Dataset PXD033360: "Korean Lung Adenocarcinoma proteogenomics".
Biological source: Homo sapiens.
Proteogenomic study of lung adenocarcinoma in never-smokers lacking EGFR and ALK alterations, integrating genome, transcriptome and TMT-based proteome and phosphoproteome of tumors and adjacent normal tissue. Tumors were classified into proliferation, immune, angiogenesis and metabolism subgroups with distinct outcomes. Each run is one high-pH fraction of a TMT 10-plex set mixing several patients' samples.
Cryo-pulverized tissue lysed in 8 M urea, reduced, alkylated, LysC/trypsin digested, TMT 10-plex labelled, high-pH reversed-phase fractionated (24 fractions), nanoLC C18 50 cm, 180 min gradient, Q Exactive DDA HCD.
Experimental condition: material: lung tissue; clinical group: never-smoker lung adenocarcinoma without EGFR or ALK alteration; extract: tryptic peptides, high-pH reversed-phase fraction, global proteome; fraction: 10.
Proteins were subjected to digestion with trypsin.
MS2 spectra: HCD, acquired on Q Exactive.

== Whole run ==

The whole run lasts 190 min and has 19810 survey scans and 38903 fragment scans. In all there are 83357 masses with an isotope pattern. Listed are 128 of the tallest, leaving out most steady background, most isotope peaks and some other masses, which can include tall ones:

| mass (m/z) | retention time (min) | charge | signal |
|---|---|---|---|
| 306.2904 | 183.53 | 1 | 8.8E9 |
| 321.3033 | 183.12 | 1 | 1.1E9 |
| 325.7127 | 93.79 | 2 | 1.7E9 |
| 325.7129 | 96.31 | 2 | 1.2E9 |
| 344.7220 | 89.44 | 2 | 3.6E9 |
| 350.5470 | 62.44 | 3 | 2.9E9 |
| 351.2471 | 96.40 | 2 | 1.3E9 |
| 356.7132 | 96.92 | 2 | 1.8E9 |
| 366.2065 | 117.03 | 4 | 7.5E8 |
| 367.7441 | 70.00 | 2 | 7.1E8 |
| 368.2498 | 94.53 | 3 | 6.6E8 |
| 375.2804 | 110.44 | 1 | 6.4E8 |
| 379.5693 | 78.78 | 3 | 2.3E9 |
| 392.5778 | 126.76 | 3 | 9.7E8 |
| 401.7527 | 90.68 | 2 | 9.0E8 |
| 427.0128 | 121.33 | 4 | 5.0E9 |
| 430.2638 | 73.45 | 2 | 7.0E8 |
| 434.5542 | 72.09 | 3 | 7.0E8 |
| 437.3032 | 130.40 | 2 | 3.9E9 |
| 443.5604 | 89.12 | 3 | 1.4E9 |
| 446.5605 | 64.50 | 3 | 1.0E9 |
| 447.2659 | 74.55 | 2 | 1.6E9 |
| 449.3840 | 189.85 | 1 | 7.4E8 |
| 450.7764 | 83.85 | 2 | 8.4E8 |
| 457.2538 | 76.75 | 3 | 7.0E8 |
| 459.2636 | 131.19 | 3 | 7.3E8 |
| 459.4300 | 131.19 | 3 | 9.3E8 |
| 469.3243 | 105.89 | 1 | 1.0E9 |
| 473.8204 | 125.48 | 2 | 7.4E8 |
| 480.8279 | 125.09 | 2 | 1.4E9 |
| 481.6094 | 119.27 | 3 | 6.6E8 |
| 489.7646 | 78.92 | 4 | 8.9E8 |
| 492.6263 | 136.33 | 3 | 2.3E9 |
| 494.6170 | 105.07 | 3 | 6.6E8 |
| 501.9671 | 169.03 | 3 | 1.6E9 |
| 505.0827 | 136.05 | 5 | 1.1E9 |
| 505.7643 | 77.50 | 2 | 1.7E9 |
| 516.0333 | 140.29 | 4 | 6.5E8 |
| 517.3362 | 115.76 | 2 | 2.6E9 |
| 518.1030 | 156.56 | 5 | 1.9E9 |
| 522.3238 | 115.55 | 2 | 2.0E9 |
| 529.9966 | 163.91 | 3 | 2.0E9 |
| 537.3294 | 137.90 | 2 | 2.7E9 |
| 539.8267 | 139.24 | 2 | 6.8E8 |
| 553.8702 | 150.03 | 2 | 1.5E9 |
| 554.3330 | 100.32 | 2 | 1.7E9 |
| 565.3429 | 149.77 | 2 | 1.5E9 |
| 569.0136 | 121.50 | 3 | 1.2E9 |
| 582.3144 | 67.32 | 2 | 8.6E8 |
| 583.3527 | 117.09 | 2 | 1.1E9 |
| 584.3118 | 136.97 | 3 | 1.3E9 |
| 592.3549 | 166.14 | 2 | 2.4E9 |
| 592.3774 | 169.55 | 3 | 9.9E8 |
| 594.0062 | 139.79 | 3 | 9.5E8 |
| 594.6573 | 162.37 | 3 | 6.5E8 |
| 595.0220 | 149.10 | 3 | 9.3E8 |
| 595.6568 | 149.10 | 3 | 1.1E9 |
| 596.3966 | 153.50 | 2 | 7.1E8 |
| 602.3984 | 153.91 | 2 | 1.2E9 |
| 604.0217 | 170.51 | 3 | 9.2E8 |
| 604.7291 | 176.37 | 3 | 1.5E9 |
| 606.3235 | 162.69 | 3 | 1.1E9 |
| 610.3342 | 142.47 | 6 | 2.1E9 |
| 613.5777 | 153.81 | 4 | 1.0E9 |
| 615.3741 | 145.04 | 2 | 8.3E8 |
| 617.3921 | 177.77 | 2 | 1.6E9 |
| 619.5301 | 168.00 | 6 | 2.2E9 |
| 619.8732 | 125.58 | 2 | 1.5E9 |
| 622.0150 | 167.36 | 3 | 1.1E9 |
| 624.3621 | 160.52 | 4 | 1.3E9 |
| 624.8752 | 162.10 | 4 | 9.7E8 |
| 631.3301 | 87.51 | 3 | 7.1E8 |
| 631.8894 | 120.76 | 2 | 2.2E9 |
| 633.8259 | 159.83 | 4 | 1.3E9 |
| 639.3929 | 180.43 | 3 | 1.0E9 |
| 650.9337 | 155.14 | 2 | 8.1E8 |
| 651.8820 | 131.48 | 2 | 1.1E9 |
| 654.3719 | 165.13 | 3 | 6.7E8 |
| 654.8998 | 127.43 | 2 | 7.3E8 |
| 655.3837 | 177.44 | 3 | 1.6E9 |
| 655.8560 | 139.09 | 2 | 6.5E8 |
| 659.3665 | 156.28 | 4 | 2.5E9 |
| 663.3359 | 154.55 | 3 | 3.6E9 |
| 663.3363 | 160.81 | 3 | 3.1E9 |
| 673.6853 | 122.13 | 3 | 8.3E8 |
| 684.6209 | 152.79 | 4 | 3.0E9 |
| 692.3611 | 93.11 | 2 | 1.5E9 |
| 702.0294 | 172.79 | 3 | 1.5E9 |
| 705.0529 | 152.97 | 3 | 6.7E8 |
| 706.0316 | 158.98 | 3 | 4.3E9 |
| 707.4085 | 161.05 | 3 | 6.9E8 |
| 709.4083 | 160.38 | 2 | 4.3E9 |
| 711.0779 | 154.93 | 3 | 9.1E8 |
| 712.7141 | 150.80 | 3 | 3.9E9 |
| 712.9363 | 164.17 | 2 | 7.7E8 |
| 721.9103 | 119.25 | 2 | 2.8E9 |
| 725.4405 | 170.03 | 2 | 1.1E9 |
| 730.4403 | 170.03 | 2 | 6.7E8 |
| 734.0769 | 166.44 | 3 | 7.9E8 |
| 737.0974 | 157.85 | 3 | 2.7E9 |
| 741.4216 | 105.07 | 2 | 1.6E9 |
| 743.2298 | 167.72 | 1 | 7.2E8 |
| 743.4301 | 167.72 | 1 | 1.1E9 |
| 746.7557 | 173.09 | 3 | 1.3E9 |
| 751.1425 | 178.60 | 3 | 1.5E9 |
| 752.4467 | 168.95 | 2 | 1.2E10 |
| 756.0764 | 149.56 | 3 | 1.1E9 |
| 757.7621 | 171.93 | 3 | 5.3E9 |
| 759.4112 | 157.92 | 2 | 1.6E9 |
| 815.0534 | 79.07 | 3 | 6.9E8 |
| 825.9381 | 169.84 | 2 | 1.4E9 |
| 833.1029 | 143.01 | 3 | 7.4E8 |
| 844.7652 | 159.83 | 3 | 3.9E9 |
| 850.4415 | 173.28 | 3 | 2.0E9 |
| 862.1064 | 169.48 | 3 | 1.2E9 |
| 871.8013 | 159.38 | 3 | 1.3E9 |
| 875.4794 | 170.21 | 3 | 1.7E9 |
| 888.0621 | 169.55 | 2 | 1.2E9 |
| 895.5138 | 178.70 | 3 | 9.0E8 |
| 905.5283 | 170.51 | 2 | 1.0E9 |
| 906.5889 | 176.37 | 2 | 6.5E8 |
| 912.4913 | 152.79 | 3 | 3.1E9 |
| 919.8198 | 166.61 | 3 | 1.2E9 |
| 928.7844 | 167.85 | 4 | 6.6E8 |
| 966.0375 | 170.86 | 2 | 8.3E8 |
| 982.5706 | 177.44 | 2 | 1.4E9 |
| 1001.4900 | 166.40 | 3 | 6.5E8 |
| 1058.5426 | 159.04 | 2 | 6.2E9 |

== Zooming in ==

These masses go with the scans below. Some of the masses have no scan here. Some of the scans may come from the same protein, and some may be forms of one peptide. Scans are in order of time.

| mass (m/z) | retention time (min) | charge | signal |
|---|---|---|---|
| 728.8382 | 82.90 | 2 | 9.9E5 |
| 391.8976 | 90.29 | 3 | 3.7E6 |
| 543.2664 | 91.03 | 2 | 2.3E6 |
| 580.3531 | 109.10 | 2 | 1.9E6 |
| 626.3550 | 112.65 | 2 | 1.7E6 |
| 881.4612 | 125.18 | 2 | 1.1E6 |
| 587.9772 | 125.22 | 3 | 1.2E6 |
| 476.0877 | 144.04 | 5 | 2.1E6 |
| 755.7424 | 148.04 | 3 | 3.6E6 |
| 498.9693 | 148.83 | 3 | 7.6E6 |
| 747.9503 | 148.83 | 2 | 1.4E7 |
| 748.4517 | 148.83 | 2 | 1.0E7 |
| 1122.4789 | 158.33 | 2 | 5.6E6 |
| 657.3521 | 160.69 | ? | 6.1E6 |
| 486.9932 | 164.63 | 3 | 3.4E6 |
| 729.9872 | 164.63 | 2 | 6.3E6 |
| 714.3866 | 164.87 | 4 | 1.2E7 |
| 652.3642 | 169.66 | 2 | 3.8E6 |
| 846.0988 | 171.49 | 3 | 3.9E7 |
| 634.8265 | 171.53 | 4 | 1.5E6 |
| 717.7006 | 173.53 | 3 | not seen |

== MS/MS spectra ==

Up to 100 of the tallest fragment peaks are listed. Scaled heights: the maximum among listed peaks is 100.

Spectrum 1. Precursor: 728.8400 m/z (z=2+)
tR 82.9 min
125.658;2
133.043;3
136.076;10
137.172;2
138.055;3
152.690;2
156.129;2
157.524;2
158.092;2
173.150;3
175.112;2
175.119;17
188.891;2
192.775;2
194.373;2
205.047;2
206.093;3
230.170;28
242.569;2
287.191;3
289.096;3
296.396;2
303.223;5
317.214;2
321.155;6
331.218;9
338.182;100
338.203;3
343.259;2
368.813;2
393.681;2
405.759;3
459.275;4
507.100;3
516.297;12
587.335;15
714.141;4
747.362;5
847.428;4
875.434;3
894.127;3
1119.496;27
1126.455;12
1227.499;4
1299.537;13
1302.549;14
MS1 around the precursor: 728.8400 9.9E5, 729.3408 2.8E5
Possible sequences: {"[TMT6plex]-TGAGAC[Carbamidomethyl]QEDYR": "near certain, 99%"}
Protein: GTPase IMAP family member 5 (GIMAP5, Q96F15)
Labelled peaks:
133.04,C(cam) immonium
136.08,Y immonium
158.09,y1-NH3
175.12,y1
230.17,tag ion
289.10,int C[Carbamidomethyl]Q
303.22,a1
321.16,y2-NH3
331.22,b1
338.18,y2
459.28,b3
516.30,b4
587.34,b5
747.36,b6
847.43,a7
875.43,b7
1119.50,b9
1126.46,y10

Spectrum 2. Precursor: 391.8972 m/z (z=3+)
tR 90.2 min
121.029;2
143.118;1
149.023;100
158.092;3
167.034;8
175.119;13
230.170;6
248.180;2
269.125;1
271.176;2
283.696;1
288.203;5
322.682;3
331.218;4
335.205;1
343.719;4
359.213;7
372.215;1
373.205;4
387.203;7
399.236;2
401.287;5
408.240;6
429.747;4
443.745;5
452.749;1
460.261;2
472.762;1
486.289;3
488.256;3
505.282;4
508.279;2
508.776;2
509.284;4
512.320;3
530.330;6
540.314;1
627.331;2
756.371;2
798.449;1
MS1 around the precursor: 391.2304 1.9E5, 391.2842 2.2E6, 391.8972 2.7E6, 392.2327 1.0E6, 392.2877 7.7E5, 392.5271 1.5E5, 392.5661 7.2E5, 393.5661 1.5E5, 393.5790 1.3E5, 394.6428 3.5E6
Possible sequences: {"[TMT6plex]-EERELLR": "near certain, 99%"}
Protein: Luc7-like protein 3 (LUC7L3, O95232) (or a close relative)
Labelled peaks:
158.09,y1-NH3
175.12,y1
230.17,tag ion
271.18,y2-NH3
288.20,y2
322.68,b3++
331.22,a1
335.21,y5-NH3++
343.72,y5++
359.21,b1
387.20,b4++
399.24,y6-H2O++
401.29,y3
408.24,y6++
443.75,b5++
460.26,a2
488.26,b2
512.32,y4-H2O
530.33,y4
627.33,b3-NH3
756.37,b4-NH3
798.45,y6-NH3

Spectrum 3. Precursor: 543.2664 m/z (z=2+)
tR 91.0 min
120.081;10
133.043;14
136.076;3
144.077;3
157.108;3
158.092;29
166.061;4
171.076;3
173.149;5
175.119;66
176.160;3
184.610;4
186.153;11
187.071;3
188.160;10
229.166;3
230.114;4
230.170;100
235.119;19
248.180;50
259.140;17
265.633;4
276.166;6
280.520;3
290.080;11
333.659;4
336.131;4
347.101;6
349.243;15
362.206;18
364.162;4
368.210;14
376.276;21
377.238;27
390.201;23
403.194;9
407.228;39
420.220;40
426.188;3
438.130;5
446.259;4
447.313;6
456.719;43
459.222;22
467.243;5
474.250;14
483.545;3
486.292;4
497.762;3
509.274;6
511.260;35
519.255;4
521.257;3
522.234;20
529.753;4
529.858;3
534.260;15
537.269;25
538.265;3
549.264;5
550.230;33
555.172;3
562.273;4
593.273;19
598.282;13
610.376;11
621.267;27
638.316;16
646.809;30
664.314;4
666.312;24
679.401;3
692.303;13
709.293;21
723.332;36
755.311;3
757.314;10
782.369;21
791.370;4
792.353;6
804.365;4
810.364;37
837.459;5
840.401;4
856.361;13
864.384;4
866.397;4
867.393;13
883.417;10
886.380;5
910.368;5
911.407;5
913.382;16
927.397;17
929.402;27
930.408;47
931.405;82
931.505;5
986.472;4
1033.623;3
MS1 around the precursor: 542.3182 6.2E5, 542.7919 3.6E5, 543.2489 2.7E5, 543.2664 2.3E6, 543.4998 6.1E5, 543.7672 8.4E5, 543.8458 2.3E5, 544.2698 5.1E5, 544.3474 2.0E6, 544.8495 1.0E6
Possible sequences: {"[TMT6plex]-FC[Carbamidomethyl]EGSTR": "near certain, 99%"}
Protein: A disintegrin and metalloproteinase with thrombospondin motifs 16 (ADAMTS16, Q8TE57)
Labelled peaks:
120.08,F immonium
133.04,C(cam) immonium
157.11,y1-H2O
158.09,y1-NH3
175.12,y1
230.17,tag ion
259.14,y2-NH3
276.17,y2
347.10,int C[Carbamidomethyl]EG
349.24,a1
377.24,b1
403.19,y4-NH3
420.22,y4
509.27,a2
519.26,b2-H2O
534.26,parent-H2O++
537.27,b2
549.26,y5
638.32,a3
666.31,b3
709.29,y6
723.33,b4
782.37,a5
792.35,b5-H2O
810.36,b5
883.42,a6
911.41,b6

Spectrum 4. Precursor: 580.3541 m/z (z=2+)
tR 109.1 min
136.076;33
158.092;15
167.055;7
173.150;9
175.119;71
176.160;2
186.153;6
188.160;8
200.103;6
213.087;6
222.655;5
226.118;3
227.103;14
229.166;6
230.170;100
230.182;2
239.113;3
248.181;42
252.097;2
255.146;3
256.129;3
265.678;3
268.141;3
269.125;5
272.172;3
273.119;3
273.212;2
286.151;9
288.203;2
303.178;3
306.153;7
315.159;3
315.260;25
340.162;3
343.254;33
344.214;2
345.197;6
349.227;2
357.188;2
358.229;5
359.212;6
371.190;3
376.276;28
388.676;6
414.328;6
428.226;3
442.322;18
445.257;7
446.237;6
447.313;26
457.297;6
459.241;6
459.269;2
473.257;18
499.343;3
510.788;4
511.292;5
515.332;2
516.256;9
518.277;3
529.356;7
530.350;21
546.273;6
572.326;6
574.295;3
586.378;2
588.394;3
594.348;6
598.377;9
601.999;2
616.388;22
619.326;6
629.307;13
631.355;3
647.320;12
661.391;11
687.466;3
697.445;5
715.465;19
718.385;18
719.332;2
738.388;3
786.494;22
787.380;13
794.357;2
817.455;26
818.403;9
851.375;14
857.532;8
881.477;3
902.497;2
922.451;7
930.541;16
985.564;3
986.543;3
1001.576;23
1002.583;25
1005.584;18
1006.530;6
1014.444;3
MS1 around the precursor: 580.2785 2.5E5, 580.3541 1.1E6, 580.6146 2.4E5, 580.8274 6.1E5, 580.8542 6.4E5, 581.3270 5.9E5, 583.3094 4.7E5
Possible sequences: {"[TMT6plex]-LVSSVAAQR": "near certain, 99%"}
Protein: Regulator of G-protein signaling 14 (RGS14, O43566)
Labelled peaks:
158.09,y1-NH3
175.12,y1
230.17,tag ion
286.15,y2-NH3
303.18,y2
315.26,a1
343.25,b1
357.19,y3-NH3
414.33,a2
428.23,y4-NH3
442.32,b2
445.26,y4
529.36,b3
588.39,a4
598.38,b4-H2O
616.39,b4
631.36,y6
697.45,b5-H2O
718.39,y7
786.49,b6
817.46,y8
857.53,b7

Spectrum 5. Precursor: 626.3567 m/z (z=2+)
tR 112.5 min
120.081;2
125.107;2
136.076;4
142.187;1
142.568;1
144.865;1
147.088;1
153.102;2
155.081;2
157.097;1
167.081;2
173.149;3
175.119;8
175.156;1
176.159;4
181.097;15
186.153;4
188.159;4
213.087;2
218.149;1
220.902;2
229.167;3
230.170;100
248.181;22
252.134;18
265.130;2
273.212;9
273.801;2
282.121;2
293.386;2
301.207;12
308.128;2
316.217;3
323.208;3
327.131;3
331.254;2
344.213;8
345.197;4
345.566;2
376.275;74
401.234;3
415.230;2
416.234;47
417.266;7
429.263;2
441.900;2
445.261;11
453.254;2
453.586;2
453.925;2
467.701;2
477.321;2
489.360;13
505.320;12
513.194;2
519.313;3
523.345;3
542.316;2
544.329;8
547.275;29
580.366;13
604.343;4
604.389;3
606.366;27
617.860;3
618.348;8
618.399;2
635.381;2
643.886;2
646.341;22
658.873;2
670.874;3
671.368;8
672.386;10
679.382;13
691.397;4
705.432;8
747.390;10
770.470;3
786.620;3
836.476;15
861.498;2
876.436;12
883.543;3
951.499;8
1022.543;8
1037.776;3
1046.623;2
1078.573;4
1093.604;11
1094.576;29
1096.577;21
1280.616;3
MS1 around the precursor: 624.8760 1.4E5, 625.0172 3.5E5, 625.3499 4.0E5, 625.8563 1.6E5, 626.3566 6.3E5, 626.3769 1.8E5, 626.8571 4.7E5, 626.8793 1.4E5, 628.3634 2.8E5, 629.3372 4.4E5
Possible sequences: {"[TMT6plex]-ADMVTEK[TMT6plex]": "near certain, 99%"}
Protein: Signal transducer and activator of transcription 6 (STAT6, P42226)
Labelled peaks:
230.17,tag ion
273.21,a1
301.21,b1
344.21,y4-H2O++
376.28,y1
416.23,b2
505.32,y2
547.28,b3
606.37,y3
618.35,a4
646.34,b4
705.43,y4
747.39,b5
836.48,y5
876.44,b6
951.50,y6

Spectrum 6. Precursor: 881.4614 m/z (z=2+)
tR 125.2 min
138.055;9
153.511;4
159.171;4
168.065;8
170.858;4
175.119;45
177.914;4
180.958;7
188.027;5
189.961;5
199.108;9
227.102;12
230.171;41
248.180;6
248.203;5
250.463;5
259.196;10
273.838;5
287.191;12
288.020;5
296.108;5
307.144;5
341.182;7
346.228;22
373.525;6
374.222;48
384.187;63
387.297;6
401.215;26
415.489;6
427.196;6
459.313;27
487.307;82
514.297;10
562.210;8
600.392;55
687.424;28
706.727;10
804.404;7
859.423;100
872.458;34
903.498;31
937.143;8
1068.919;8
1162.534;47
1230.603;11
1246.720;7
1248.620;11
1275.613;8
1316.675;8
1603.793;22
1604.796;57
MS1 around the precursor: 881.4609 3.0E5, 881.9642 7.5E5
Possible sequences: {"[TMT6plex]-GSLISTDSGNSLPER": "near certain, 99%"}
Protein: Dedicator of cytokinesis protein 9 (DOCK9, Q9BZ29)
Labelled peaks:
175.12,y1
199.11,int PE-CO
227.10,int PE
230.17,tag ion
259.20,a1
287.19,b1
346.23,a2
374.22,b2
384.19,y3-NH3
401.22,y3
459.31,a3
487.31,b3
514.30,y4
600.39,b4
687.42,b5
859.42,y8
872.46,parent-H2O++
903.50,b7
1162.53,y11
1230.60,b11-H2O
1248.62,b11
1275.61,y12

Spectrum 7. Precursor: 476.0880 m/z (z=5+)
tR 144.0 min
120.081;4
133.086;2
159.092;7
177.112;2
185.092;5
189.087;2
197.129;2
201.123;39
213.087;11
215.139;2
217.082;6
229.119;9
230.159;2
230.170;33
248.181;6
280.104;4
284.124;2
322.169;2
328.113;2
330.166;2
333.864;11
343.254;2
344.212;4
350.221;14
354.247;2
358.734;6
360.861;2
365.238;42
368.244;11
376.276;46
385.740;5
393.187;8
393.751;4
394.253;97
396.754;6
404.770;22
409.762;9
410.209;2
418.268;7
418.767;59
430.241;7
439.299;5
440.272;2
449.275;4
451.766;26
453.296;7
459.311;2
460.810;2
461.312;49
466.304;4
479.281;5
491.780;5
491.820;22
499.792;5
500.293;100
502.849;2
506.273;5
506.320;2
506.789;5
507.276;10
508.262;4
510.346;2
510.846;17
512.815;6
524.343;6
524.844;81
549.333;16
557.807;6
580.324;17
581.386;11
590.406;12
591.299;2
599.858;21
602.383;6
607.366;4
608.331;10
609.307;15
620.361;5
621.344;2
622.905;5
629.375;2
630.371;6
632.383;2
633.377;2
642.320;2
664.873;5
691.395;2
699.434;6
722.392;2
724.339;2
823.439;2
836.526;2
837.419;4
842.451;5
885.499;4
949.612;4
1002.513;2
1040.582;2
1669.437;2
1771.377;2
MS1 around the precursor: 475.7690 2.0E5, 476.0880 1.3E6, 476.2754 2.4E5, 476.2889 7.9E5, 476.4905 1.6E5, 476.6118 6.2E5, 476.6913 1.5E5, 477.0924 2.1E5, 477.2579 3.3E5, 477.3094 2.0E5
Possible sequences: unidentified

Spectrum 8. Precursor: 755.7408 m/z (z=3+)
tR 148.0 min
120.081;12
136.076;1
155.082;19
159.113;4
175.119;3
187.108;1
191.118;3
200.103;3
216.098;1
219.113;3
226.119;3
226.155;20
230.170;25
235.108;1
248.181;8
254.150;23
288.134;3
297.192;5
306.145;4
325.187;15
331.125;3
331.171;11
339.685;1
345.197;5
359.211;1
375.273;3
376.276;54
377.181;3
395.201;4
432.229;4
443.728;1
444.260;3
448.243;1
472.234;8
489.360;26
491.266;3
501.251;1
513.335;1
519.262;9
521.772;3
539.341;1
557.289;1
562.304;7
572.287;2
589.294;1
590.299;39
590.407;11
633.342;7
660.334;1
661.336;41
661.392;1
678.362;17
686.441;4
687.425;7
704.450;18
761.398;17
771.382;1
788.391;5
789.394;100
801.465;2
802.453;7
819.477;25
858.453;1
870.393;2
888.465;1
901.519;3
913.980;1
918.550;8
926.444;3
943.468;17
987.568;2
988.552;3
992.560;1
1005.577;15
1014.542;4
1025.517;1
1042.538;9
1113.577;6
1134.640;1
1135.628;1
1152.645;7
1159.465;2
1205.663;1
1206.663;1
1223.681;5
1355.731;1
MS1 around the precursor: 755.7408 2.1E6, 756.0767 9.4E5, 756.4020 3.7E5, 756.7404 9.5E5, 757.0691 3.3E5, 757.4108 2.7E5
Possible sequences: {"[TMT6plex]-DSSAAQPGVAFSVDNTIK[TMT6plex]": "near certain, 99%"}
Protein: Leucine-rich repeat protein SHOC-2 (SHOC2, Q9UQ13)
Labelled peaks:
120.08,F immonium
155.08,int PG
159.11,int SV-CO
187.11,int SV
191.12,int AF-CO
200.10,int AQ
216.10,int NT
219.11,int AF
226.12,int QP
230.17,tag ion
235.11,int FS
254.15,int PGV
288.13,int AFS-H2O
306.15,int AFS
325.19,int PGVA
331.13,int DNT
345.20,b1
376.28,y1
432.23,b2
489.36,y2
491.27,a3
501.25,b3-H2O
519.26,b3
562.30,a4
572.29,b4-H2O
590.30,b4
590.41,y3
633.34,a5
661.34,b5
686.44,y4-H2O
687.43,y4-NH3
704.45,y4
761.40,a6
771.38,b6-H2O
789.39,b6
801.47,y5-H2O
802.45,y5-NH3
819.48,y5
901.52,y6-NH3
918.55,y6
926.44,b8-NH3
943.47,b8
987.57,y7-H2O
988.55,y7-NH3
1005.58,y7
1014.54,a9
1025.52,b9-NH3
1042.54,b9
1113.58,b10
1134.64,y8-H2O
1135.63,y8-NH3
1152.65,y8
1205.66,y9-H2O
1206.66,y9-NH3
1223.68,y9

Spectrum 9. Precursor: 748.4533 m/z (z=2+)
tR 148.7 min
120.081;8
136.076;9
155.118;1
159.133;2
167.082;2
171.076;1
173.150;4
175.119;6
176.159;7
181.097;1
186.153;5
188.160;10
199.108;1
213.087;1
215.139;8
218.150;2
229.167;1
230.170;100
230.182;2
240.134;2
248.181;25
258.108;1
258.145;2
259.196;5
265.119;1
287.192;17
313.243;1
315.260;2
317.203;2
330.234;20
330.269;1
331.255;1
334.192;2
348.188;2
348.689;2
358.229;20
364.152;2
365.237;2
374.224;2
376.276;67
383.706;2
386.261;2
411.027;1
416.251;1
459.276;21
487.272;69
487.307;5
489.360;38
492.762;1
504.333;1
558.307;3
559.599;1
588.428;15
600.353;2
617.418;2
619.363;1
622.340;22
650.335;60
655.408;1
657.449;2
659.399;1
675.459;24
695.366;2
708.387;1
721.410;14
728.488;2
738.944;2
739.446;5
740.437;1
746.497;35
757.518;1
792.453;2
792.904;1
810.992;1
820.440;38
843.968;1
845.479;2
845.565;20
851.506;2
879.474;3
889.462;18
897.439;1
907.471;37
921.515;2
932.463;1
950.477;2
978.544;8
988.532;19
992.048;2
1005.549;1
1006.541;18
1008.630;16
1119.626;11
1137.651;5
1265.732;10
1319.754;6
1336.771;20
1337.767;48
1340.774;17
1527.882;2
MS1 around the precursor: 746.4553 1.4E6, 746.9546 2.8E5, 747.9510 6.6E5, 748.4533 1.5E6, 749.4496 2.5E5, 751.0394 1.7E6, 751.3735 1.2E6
Possible sequences: {"[TMT6plex]-GAEYVASVLK[TMT6plex] selected as M+1": "near certain, 99%"}
Protein: Scinderin (SCIN, Q9Y6U3)
Labelled peaks:
136.08,Y immonium
230.17,tag ion
240.13,int VAS-H2O
258.15,int VAS
259.20,a1
287.19,b1
330.23,a2
358.23,b2
364.15,int AEY
365.24,y5-NH3++
376.28,y1
459.28,a3
487.27,b3
489.36,y2
588.43,y3
622.34,a4
650.34,b4
657.45,y4-H2O
675.46,y4
728.49,y5-H2O
738.94,parent-H2O++
739.45,parent-H2O++ M+1
746.50,y5
820.44,b6
845.57,y6
879.47,a7
889.46,b7-H2O
907.47,b7
978.54,a8
988.53,b8-H2O
1006.54,b8
1008.63,y7
1119.63,b9

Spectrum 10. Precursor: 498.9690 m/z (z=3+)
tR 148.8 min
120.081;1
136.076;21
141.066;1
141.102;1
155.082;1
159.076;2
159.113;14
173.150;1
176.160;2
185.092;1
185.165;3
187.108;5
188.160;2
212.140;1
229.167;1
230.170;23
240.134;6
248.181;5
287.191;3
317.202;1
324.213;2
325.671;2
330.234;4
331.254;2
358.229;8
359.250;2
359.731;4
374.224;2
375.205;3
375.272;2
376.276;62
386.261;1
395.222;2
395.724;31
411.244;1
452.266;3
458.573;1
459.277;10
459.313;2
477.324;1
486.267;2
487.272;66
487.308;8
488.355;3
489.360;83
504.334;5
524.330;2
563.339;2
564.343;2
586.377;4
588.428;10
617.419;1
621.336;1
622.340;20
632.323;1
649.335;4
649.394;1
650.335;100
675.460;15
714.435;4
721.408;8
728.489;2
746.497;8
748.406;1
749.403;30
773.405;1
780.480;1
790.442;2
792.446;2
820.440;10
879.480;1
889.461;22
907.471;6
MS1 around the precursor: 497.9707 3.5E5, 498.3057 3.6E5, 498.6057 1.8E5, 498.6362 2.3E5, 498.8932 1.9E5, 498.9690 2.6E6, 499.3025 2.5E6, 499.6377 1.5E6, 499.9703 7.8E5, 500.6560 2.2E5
Possible sequences: {"[TMT6plex]-GAEYVASVLK[TMT6plex]": "near certain, 99%"}
Protein: Scinderin (SCIN, Q9Y6U3)
Labelled peaks:
136.08,Y immonium
141.07,int AS-H2O
159.08,int AS
159.11,int SV-CO
187.11,int SV
230.17,tag ion
287.19,b1
330.23,a2
358.23,b2
359.25,y1-NH3
376.28,y1
459.28,a3
487.27,b3
489.36,y2
588.43,y3
622.34,a4
632.32,b4-H2O
650.34,b4
675.46,y4
721.41,a5
728.49,y5-H2O
746.50,y5
749.40,b5
792.45,a6
820.44,b6
879.48,a7
889.46,b7-H2O
907.47,b7

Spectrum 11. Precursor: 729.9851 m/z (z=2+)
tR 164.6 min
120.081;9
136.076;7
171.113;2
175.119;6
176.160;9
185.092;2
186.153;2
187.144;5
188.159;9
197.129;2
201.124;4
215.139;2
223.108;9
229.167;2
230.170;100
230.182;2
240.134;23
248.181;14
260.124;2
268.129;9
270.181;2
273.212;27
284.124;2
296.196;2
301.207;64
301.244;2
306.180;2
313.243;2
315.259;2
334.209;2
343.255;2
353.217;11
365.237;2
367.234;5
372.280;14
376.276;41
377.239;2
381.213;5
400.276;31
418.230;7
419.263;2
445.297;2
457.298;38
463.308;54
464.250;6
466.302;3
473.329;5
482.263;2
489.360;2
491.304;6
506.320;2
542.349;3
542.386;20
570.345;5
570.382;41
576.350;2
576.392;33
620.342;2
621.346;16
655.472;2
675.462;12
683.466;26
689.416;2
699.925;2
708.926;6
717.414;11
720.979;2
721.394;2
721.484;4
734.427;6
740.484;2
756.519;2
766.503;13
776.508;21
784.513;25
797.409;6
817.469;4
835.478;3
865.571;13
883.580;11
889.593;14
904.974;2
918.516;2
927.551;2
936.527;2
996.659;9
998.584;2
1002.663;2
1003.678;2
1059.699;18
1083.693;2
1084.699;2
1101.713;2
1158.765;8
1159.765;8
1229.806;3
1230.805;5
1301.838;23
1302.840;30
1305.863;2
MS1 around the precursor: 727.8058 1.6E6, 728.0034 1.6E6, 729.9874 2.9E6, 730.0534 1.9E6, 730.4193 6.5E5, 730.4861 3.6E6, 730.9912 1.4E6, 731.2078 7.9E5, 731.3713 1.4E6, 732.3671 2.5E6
Possible sequences: {"[TMT6plex]-AVGLLTVISK[TMT6plex]": "near certain, 99%"}
Protein: Prostate stem cell antigen (PSCA, O43653)
Labelled peaks:
171.11,int GL
187.14,int LT-CO
197.13,int LT-H2O
201.12,int TV
215.14,int LT
230.17,tag ion
270.18,int VGL
273.21,a1
301.21,b1
372.28,a2
376.28,y1
400.28,b2
445.30,y6++
457.30,b3
463.31,y2
542.39,a4
570.38,b4
576.39,y3
655.47,a5
675.46,y4
683.47,b5
720.98,parent-H2O++
756.52,a6
766.50,b6-H2O
776.51,y5
784.51,b6
865.57,b7-H2O
883.58,b7
889.59,y6
996.66,b8
1059.70,y8
1083.69,b9
1158.77,y9
1159.77,y9 M+1

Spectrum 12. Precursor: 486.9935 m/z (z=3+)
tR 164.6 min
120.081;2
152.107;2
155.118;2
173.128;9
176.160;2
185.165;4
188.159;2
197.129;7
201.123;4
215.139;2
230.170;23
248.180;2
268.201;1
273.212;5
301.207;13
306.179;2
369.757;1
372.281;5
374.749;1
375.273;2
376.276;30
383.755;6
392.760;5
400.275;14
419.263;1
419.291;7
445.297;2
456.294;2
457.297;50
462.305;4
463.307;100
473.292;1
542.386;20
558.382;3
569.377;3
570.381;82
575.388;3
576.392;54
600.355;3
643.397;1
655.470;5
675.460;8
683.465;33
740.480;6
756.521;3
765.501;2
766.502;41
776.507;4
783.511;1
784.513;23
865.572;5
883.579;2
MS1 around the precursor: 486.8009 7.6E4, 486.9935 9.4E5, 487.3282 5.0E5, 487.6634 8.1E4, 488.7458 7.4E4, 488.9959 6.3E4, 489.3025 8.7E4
The same neutral mass as scan 11, in a different charge state and at about the same time. Shared peaks include that scan's b6, b7, y1, y2, y3, y4, y5 and y6++.
Possible sequences: {"[TMT6plex]-AVGLLTVISK[TMT6plex]": "near certain, 99%"}
Protein: Prostate stem cell antigen (PSCA, O43653)
Labelled peaks:
173.13,int TV-CO
197.13,int LT-H2O
201.12,int TV
215.14,int LT
230.17,tag ion
273.21,a1
301.21,b1
372.28,a2
376.28,y1
400.28,b2
445.30,y6++
457.30,b3
463.31,y2
542.39,a4
558.38,y3-H2O
570.38,b4
576.39,y3
655.47,a5
675.46,y4
683.47,b5
756.52,a6
766.50,b6-H2O
776.51,y5
784.51,b6
865.57,b7-H2O
883.58,b7

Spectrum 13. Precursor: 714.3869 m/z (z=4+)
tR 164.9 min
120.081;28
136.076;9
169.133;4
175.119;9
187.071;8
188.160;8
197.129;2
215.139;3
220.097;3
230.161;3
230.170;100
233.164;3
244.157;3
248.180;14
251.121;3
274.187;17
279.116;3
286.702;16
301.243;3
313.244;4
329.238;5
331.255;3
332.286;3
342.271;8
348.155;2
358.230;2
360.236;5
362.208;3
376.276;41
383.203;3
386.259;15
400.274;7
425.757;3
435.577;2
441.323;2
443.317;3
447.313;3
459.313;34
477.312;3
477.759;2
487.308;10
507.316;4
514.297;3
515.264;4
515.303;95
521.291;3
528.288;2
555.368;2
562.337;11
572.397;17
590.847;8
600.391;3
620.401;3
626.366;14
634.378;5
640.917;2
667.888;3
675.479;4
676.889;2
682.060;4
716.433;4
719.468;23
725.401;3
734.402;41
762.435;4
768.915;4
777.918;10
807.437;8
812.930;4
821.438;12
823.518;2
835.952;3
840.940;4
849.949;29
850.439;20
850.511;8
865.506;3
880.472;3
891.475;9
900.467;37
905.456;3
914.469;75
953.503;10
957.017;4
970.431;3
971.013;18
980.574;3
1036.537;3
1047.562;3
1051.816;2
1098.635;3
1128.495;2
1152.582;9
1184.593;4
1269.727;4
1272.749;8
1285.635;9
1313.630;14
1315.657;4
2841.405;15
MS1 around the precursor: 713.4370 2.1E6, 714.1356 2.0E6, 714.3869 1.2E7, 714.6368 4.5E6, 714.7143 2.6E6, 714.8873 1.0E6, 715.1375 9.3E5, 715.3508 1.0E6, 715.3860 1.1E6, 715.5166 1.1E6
Possible sequences: {"[TMT6plex]-GLDPERIIGATDSSGELM[Oxidation]FLMK[TMT6plex]": "very likely, 90%"}
Protein: Chromobox protein homolog 3 (CBX3, Q13185)
Labelled peaks:
120.08,F immonium
187.07,int GE
230.17,tag ion
376.28,y1
383.20,int PER
400.27,b2
487.31,a3
507.32,y2
514.30,y6++
515.30,b3
562.34,b8++
590.85,b9++
620.40,y3
626.37,b10++
667.89,b11-H2O++
676.89,b11++
725.40,b12-H2O++
734.40,b12++
768.92,b13-H2O++
777.92,b13++
812.93,b14-NH3++
821.44,b14++
840.94,b15-H2O++
849.95,b15++
850.51,y5-CH4SO
880.47,b6-NH3
905.46,b16-H2O++
914.47,b16++
971.01,b17++

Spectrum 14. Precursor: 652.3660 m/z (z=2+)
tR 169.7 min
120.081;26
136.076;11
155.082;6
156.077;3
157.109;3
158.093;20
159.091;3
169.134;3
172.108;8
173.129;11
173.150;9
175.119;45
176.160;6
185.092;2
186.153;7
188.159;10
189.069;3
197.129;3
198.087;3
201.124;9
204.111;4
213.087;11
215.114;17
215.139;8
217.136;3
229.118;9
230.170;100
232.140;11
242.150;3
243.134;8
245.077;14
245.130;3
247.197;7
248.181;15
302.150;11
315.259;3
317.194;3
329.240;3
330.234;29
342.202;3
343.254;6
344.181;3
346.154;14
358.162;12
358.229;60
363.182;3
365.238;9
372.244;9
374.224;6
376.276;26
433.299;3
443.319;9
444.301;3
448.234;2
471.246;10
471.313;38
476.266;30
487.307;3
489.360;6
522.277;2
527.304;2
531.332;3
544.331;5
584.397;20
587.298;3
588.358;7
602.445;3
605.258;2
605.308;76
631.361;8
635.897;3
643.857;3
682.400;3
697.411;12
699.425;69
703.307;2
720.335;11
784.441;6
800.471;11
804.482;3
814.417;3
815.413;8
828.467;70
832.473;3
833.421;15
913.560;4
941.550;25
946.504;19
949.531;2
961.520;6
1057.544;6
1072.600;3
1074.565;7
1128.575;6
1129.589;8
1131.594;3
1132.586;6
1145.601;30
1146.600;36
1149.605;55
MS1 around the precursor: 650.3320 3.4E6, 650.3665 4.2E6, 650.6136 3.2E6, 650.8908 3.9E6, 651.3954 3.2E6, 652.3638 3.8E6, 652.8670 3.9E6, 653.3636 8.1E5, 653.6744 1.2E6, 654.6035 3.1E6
Possible sequences: {"[TMT6plex]-QLLDELMGR": "near certain, 99%"}
Protein: Luc7-like protein 3 (LUC7L3, O95232)
Labelled peaks:
157.11,y1-H2O
158.09,y1-NH3
175.12,y1
189.07,int MG
201.12,int LD-CO
215.11,y2-NH3
215.14,int EL-CO
217.14,int LM-CO
229.12,int LD
230.17,tag ion
232.14,y2
243.13,int EL
245.08,int DE
245.13,int LM
330.23,a1
342.20,int LLD
346.15,y3-NH3
358.16,int LDE
358.23,b1
363.18,y3
443.32,a2
471.25,int LLDE
471.31,b2
476.27,y4
584.40,b3
587.30,y5-H2O
605.31,y5
643.86,parent-NH3++
682.40,b4-NH3
699.43,b4
703.31,y6-NH3
720.34,y6
800.47,a5
815.41,y7-H2O
828.47,b5
833.42,y7
913.56,a6
941.55,b6
946.50,y8
1072.60,b7

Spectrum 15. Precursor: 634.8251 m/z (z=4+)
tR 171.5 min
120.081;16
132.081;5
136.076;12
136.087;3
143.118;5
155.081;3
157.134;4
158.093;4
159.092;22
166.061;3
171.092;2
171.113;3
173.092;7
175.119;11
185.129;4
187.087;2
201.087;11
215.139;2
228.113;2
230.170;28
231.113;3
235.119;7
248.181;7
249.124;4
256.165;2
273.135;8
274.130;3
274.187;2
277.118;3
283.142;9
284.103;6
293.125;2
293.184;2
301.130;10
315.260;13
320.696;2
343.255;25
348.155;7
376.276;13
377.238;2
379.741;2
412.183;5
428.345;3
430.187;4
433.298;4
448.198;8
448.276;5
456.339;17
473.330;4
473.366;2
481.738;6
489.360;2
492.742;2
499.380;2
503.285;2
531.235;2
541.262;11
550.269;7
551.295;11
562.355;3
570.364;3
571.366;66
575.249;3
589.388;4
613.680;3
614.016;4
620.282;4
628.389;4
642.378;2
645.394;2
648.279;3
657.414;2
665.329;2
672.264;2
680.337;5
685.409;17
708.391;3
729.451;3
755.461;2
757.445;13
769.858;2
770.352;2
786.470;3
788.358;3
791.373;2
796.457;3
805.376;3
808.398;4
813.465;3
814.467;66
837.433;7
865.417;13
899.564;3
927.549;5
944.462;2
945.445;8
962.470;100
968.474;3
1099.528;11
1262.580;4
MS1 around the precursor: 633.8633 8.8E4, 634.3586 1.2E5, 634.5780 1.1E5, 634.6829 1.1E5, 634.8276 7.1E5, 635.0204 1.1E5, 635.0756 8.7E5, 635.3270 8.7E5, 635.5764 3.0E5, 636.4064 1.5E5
Possible sequences: {"[TMT6plex]-LIDWGLAEFYHPGQEYNVR": "near certain, 99%"}
Protein: Casein kinase II subunit alpha (CSNK2A1, P68400) (or a close relative)
Labelled peaks:
120.08,F immonium
136.08,Y immonium
143.12,int GL-CO
155.08,int PG
157.13,int LA-CO
158.09,y1-NH3
159.09,W immonium
171.11,int GL
173.09,int AE-CO
175.12,y1
185.13,int LA
201.09,int AE
230.17,tag ion
235.12,int HP
249.12,int EF-CO
273.14,int YH-CO
274.19,y2
277.12,int EF
283.14,int PGQ
301.13,int YH
315.26,a1
343.26,b1
348.16,int AEF
412.18,int PGQE
428.35,a2
448.20,int FYH
456.34,b2
481.74,y8++
541.26,y9-H2O++
550.27,y9++
551.30,y4
571.37,b3
575.25,int PGQEY
680.34,y5
729.45,a4
757.45,b4
769.86,y12++
786.47,a5
791.37,y6-NH3
796.46,b5-H2O
805.38,y13++
808.40,y6
814.47,b5
865.42,y7
927.55,b6
944.46,y8-H2O
945.45,y8-NH3
962.47,y8
1099.53,y9

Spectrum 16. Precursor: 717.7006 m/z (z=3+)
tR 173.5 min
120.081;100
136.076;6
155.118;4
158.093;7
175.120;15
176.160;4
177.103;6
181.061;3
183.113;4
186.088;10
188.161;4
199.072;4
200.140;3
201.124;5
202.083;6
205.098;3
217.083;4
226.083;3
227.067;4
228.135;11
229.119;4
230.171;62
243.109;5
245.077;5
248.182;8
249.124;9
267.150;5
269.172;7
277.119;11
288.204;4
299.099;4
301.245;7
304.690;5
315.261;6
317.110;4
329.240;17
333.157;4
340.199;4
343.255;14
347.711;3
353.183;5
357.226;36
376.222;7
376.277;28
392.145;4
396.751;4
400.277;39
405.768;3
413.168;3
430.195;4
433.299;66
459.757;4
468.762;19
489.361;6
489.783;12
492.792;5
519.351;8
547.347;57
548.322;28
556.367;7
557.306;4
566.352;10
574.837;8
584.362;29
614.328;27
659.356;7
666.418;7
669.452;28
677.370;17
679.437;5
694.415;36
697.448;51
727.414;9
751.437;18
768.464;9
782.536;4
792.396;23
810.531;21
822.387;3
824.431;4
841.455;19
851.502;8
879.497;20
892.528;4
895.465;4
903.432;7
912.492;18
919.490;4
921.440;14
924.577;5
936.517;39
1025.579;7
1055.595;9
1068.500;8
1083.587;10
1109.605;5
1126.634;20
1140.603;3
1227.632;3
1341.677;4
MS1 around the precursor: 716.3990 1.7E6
Possible sequences: {"[TMT6plex]-VAFFGQGFFEDEDGK[TMT6plex]": "near certain, 99%"}
Protein: a variant or close relative of Dedicator of cytokinesis protein 9 (DOCK9, Q9BZ29)
Labelled peaks:
120.08,F immonium
158.09,int GQ-CO
177.10,int FG-CO
186.09,int GQ
205.10,int FG
217.08,int ED-CO
227.07,int ED-H2O
230.17,tag ion
243.11,int GQG
245.08,int ED
249.12,int FE-CO
277.12,int FE
301.25,a1
329.24,b1
333.16,int FGQ
376.28,y1
392.15,int FED
400.28,b2
433.30,y2
519.35,a3
547.35,b3
548.32,y3
659.36,y4-H2O
666.42,a4
677.37,y4
694.42,b4
751.44,b5
792.40,y5
851.50,a6
879.50,b6
903.43,y6-H2O
919.49,b7-NH3
921.44,y6
936.52,b7
1055.60,a8
1068.50,y7
1083.59,b8
1341.68,b10-H2O

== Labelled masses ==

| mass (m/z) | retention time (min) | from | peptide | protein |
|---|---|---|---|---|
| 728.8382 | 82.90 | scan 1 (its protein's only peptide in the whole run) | [TMT6plex]-TGAGAC[Carbamidomethyl]QEDYR | GIMAP5 (rests on one peptide) |
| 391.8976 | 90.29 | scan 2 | [TMT6plex]-EERELLR | LUC7L3 (or a close relative) |
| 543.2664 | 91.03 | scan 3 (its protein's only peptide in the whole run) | [TMT6plex]-FC[Carbamidomethyl]EGSTR | ADAMTS16 (rests on one peptide) |
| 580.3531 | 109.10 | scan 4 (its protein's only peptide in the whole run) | [TMT6plex]-LVSSVAAQR | RGS14 (rests on one peptide) |
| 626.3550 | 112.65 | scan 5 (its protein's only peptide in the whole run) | [TMT6plex]-ADMVTEK[TMT6plex] | STAT6 (rests on one peptide) |
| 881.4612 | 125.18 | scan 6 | [TMT6plex]-GSLISTDSGNSLPER | DOCK9 |
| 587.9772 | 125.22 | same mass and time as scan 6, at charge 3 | [TMT6plex]-GSLISTDSGNSLPER | DOCK9 |
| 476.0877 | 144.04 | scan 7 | unlabelled | - |
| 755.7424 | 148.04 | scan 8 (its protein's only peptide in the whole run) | [TMT6plex]-DSSAAQPGVAFSVDNTIK[TMT6plex] | SHOC2 (rests on one peptide) |
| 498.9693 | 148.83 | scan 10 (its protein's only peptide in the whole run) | [TMT6plex]-GAEYVASVLK[TMT6plex] | SCIN (rests on one peptide) |
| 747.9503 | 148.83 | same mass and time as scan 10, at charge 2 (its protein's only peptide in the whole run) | [TMT6plex]-GAEYVASVLK[TMT6plex] | SCIN (rests on one peptide) |
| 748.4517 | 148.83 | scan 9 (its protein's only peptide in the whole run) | [TMT6plex]-GAEYVASVLK[TMT6plex] selected as M+1 | SCIN (rests on one peptide) |
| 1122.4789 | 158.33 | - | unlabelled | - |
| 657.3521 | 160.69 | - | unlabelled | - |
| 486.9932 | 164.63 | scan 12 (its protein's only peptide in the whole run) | [TMT6plex]-AVGLLTVISK[TMT6plex] | PSCA (rests on one peptide) |
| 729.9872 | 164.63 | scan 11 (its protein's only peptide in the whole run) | [TMT6plex]-AVGLLTVISK[TMT6plex] | PSCA (rests on one peptide) |
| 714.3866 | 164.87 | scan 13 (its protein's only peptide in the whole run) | [TMT6plex]-GLDPERIIGATDSSGELM[Oxidation]FLMK[TMT6plex] | CBX3 (rests on one peptide) |
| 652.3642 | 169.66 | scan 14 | [TMT6plex]-QLLDELMGR | LUC7L3 |
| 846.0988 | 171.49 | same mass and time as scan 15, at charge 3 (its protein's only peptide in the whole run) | [TMT6plex]-LIDWGLAEFYHPGQEYNVR | CSNK2A1 (or a close relative) (rests on one peptide) |
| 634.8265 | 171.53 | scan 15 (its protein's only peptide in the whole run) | [TMT6plex]-LIDWGLAEFYHPGQEYNVR | CSNK2A1 (or a close relative) (rests on one peptide) |
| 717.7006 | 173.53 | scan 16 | [TMT6plex]-VAFFGQGFFEDEDGK[TMT6plex] | a variant or close relative of DOCK9 |

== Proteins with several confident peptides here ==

- Scans 2 and 14: 2 peptides of Luc7-like protein 3 (LUC7L3, O95232). These scans cover residues 6-14 and 167-173 of its 432 residues. 1 of the peptides could also come from a close relative.
- Scans 6 and 16: 2 peptides of Dedicator of cytokinesis protein 9 (DOCK9, Q9BZ29) or of its close relatives.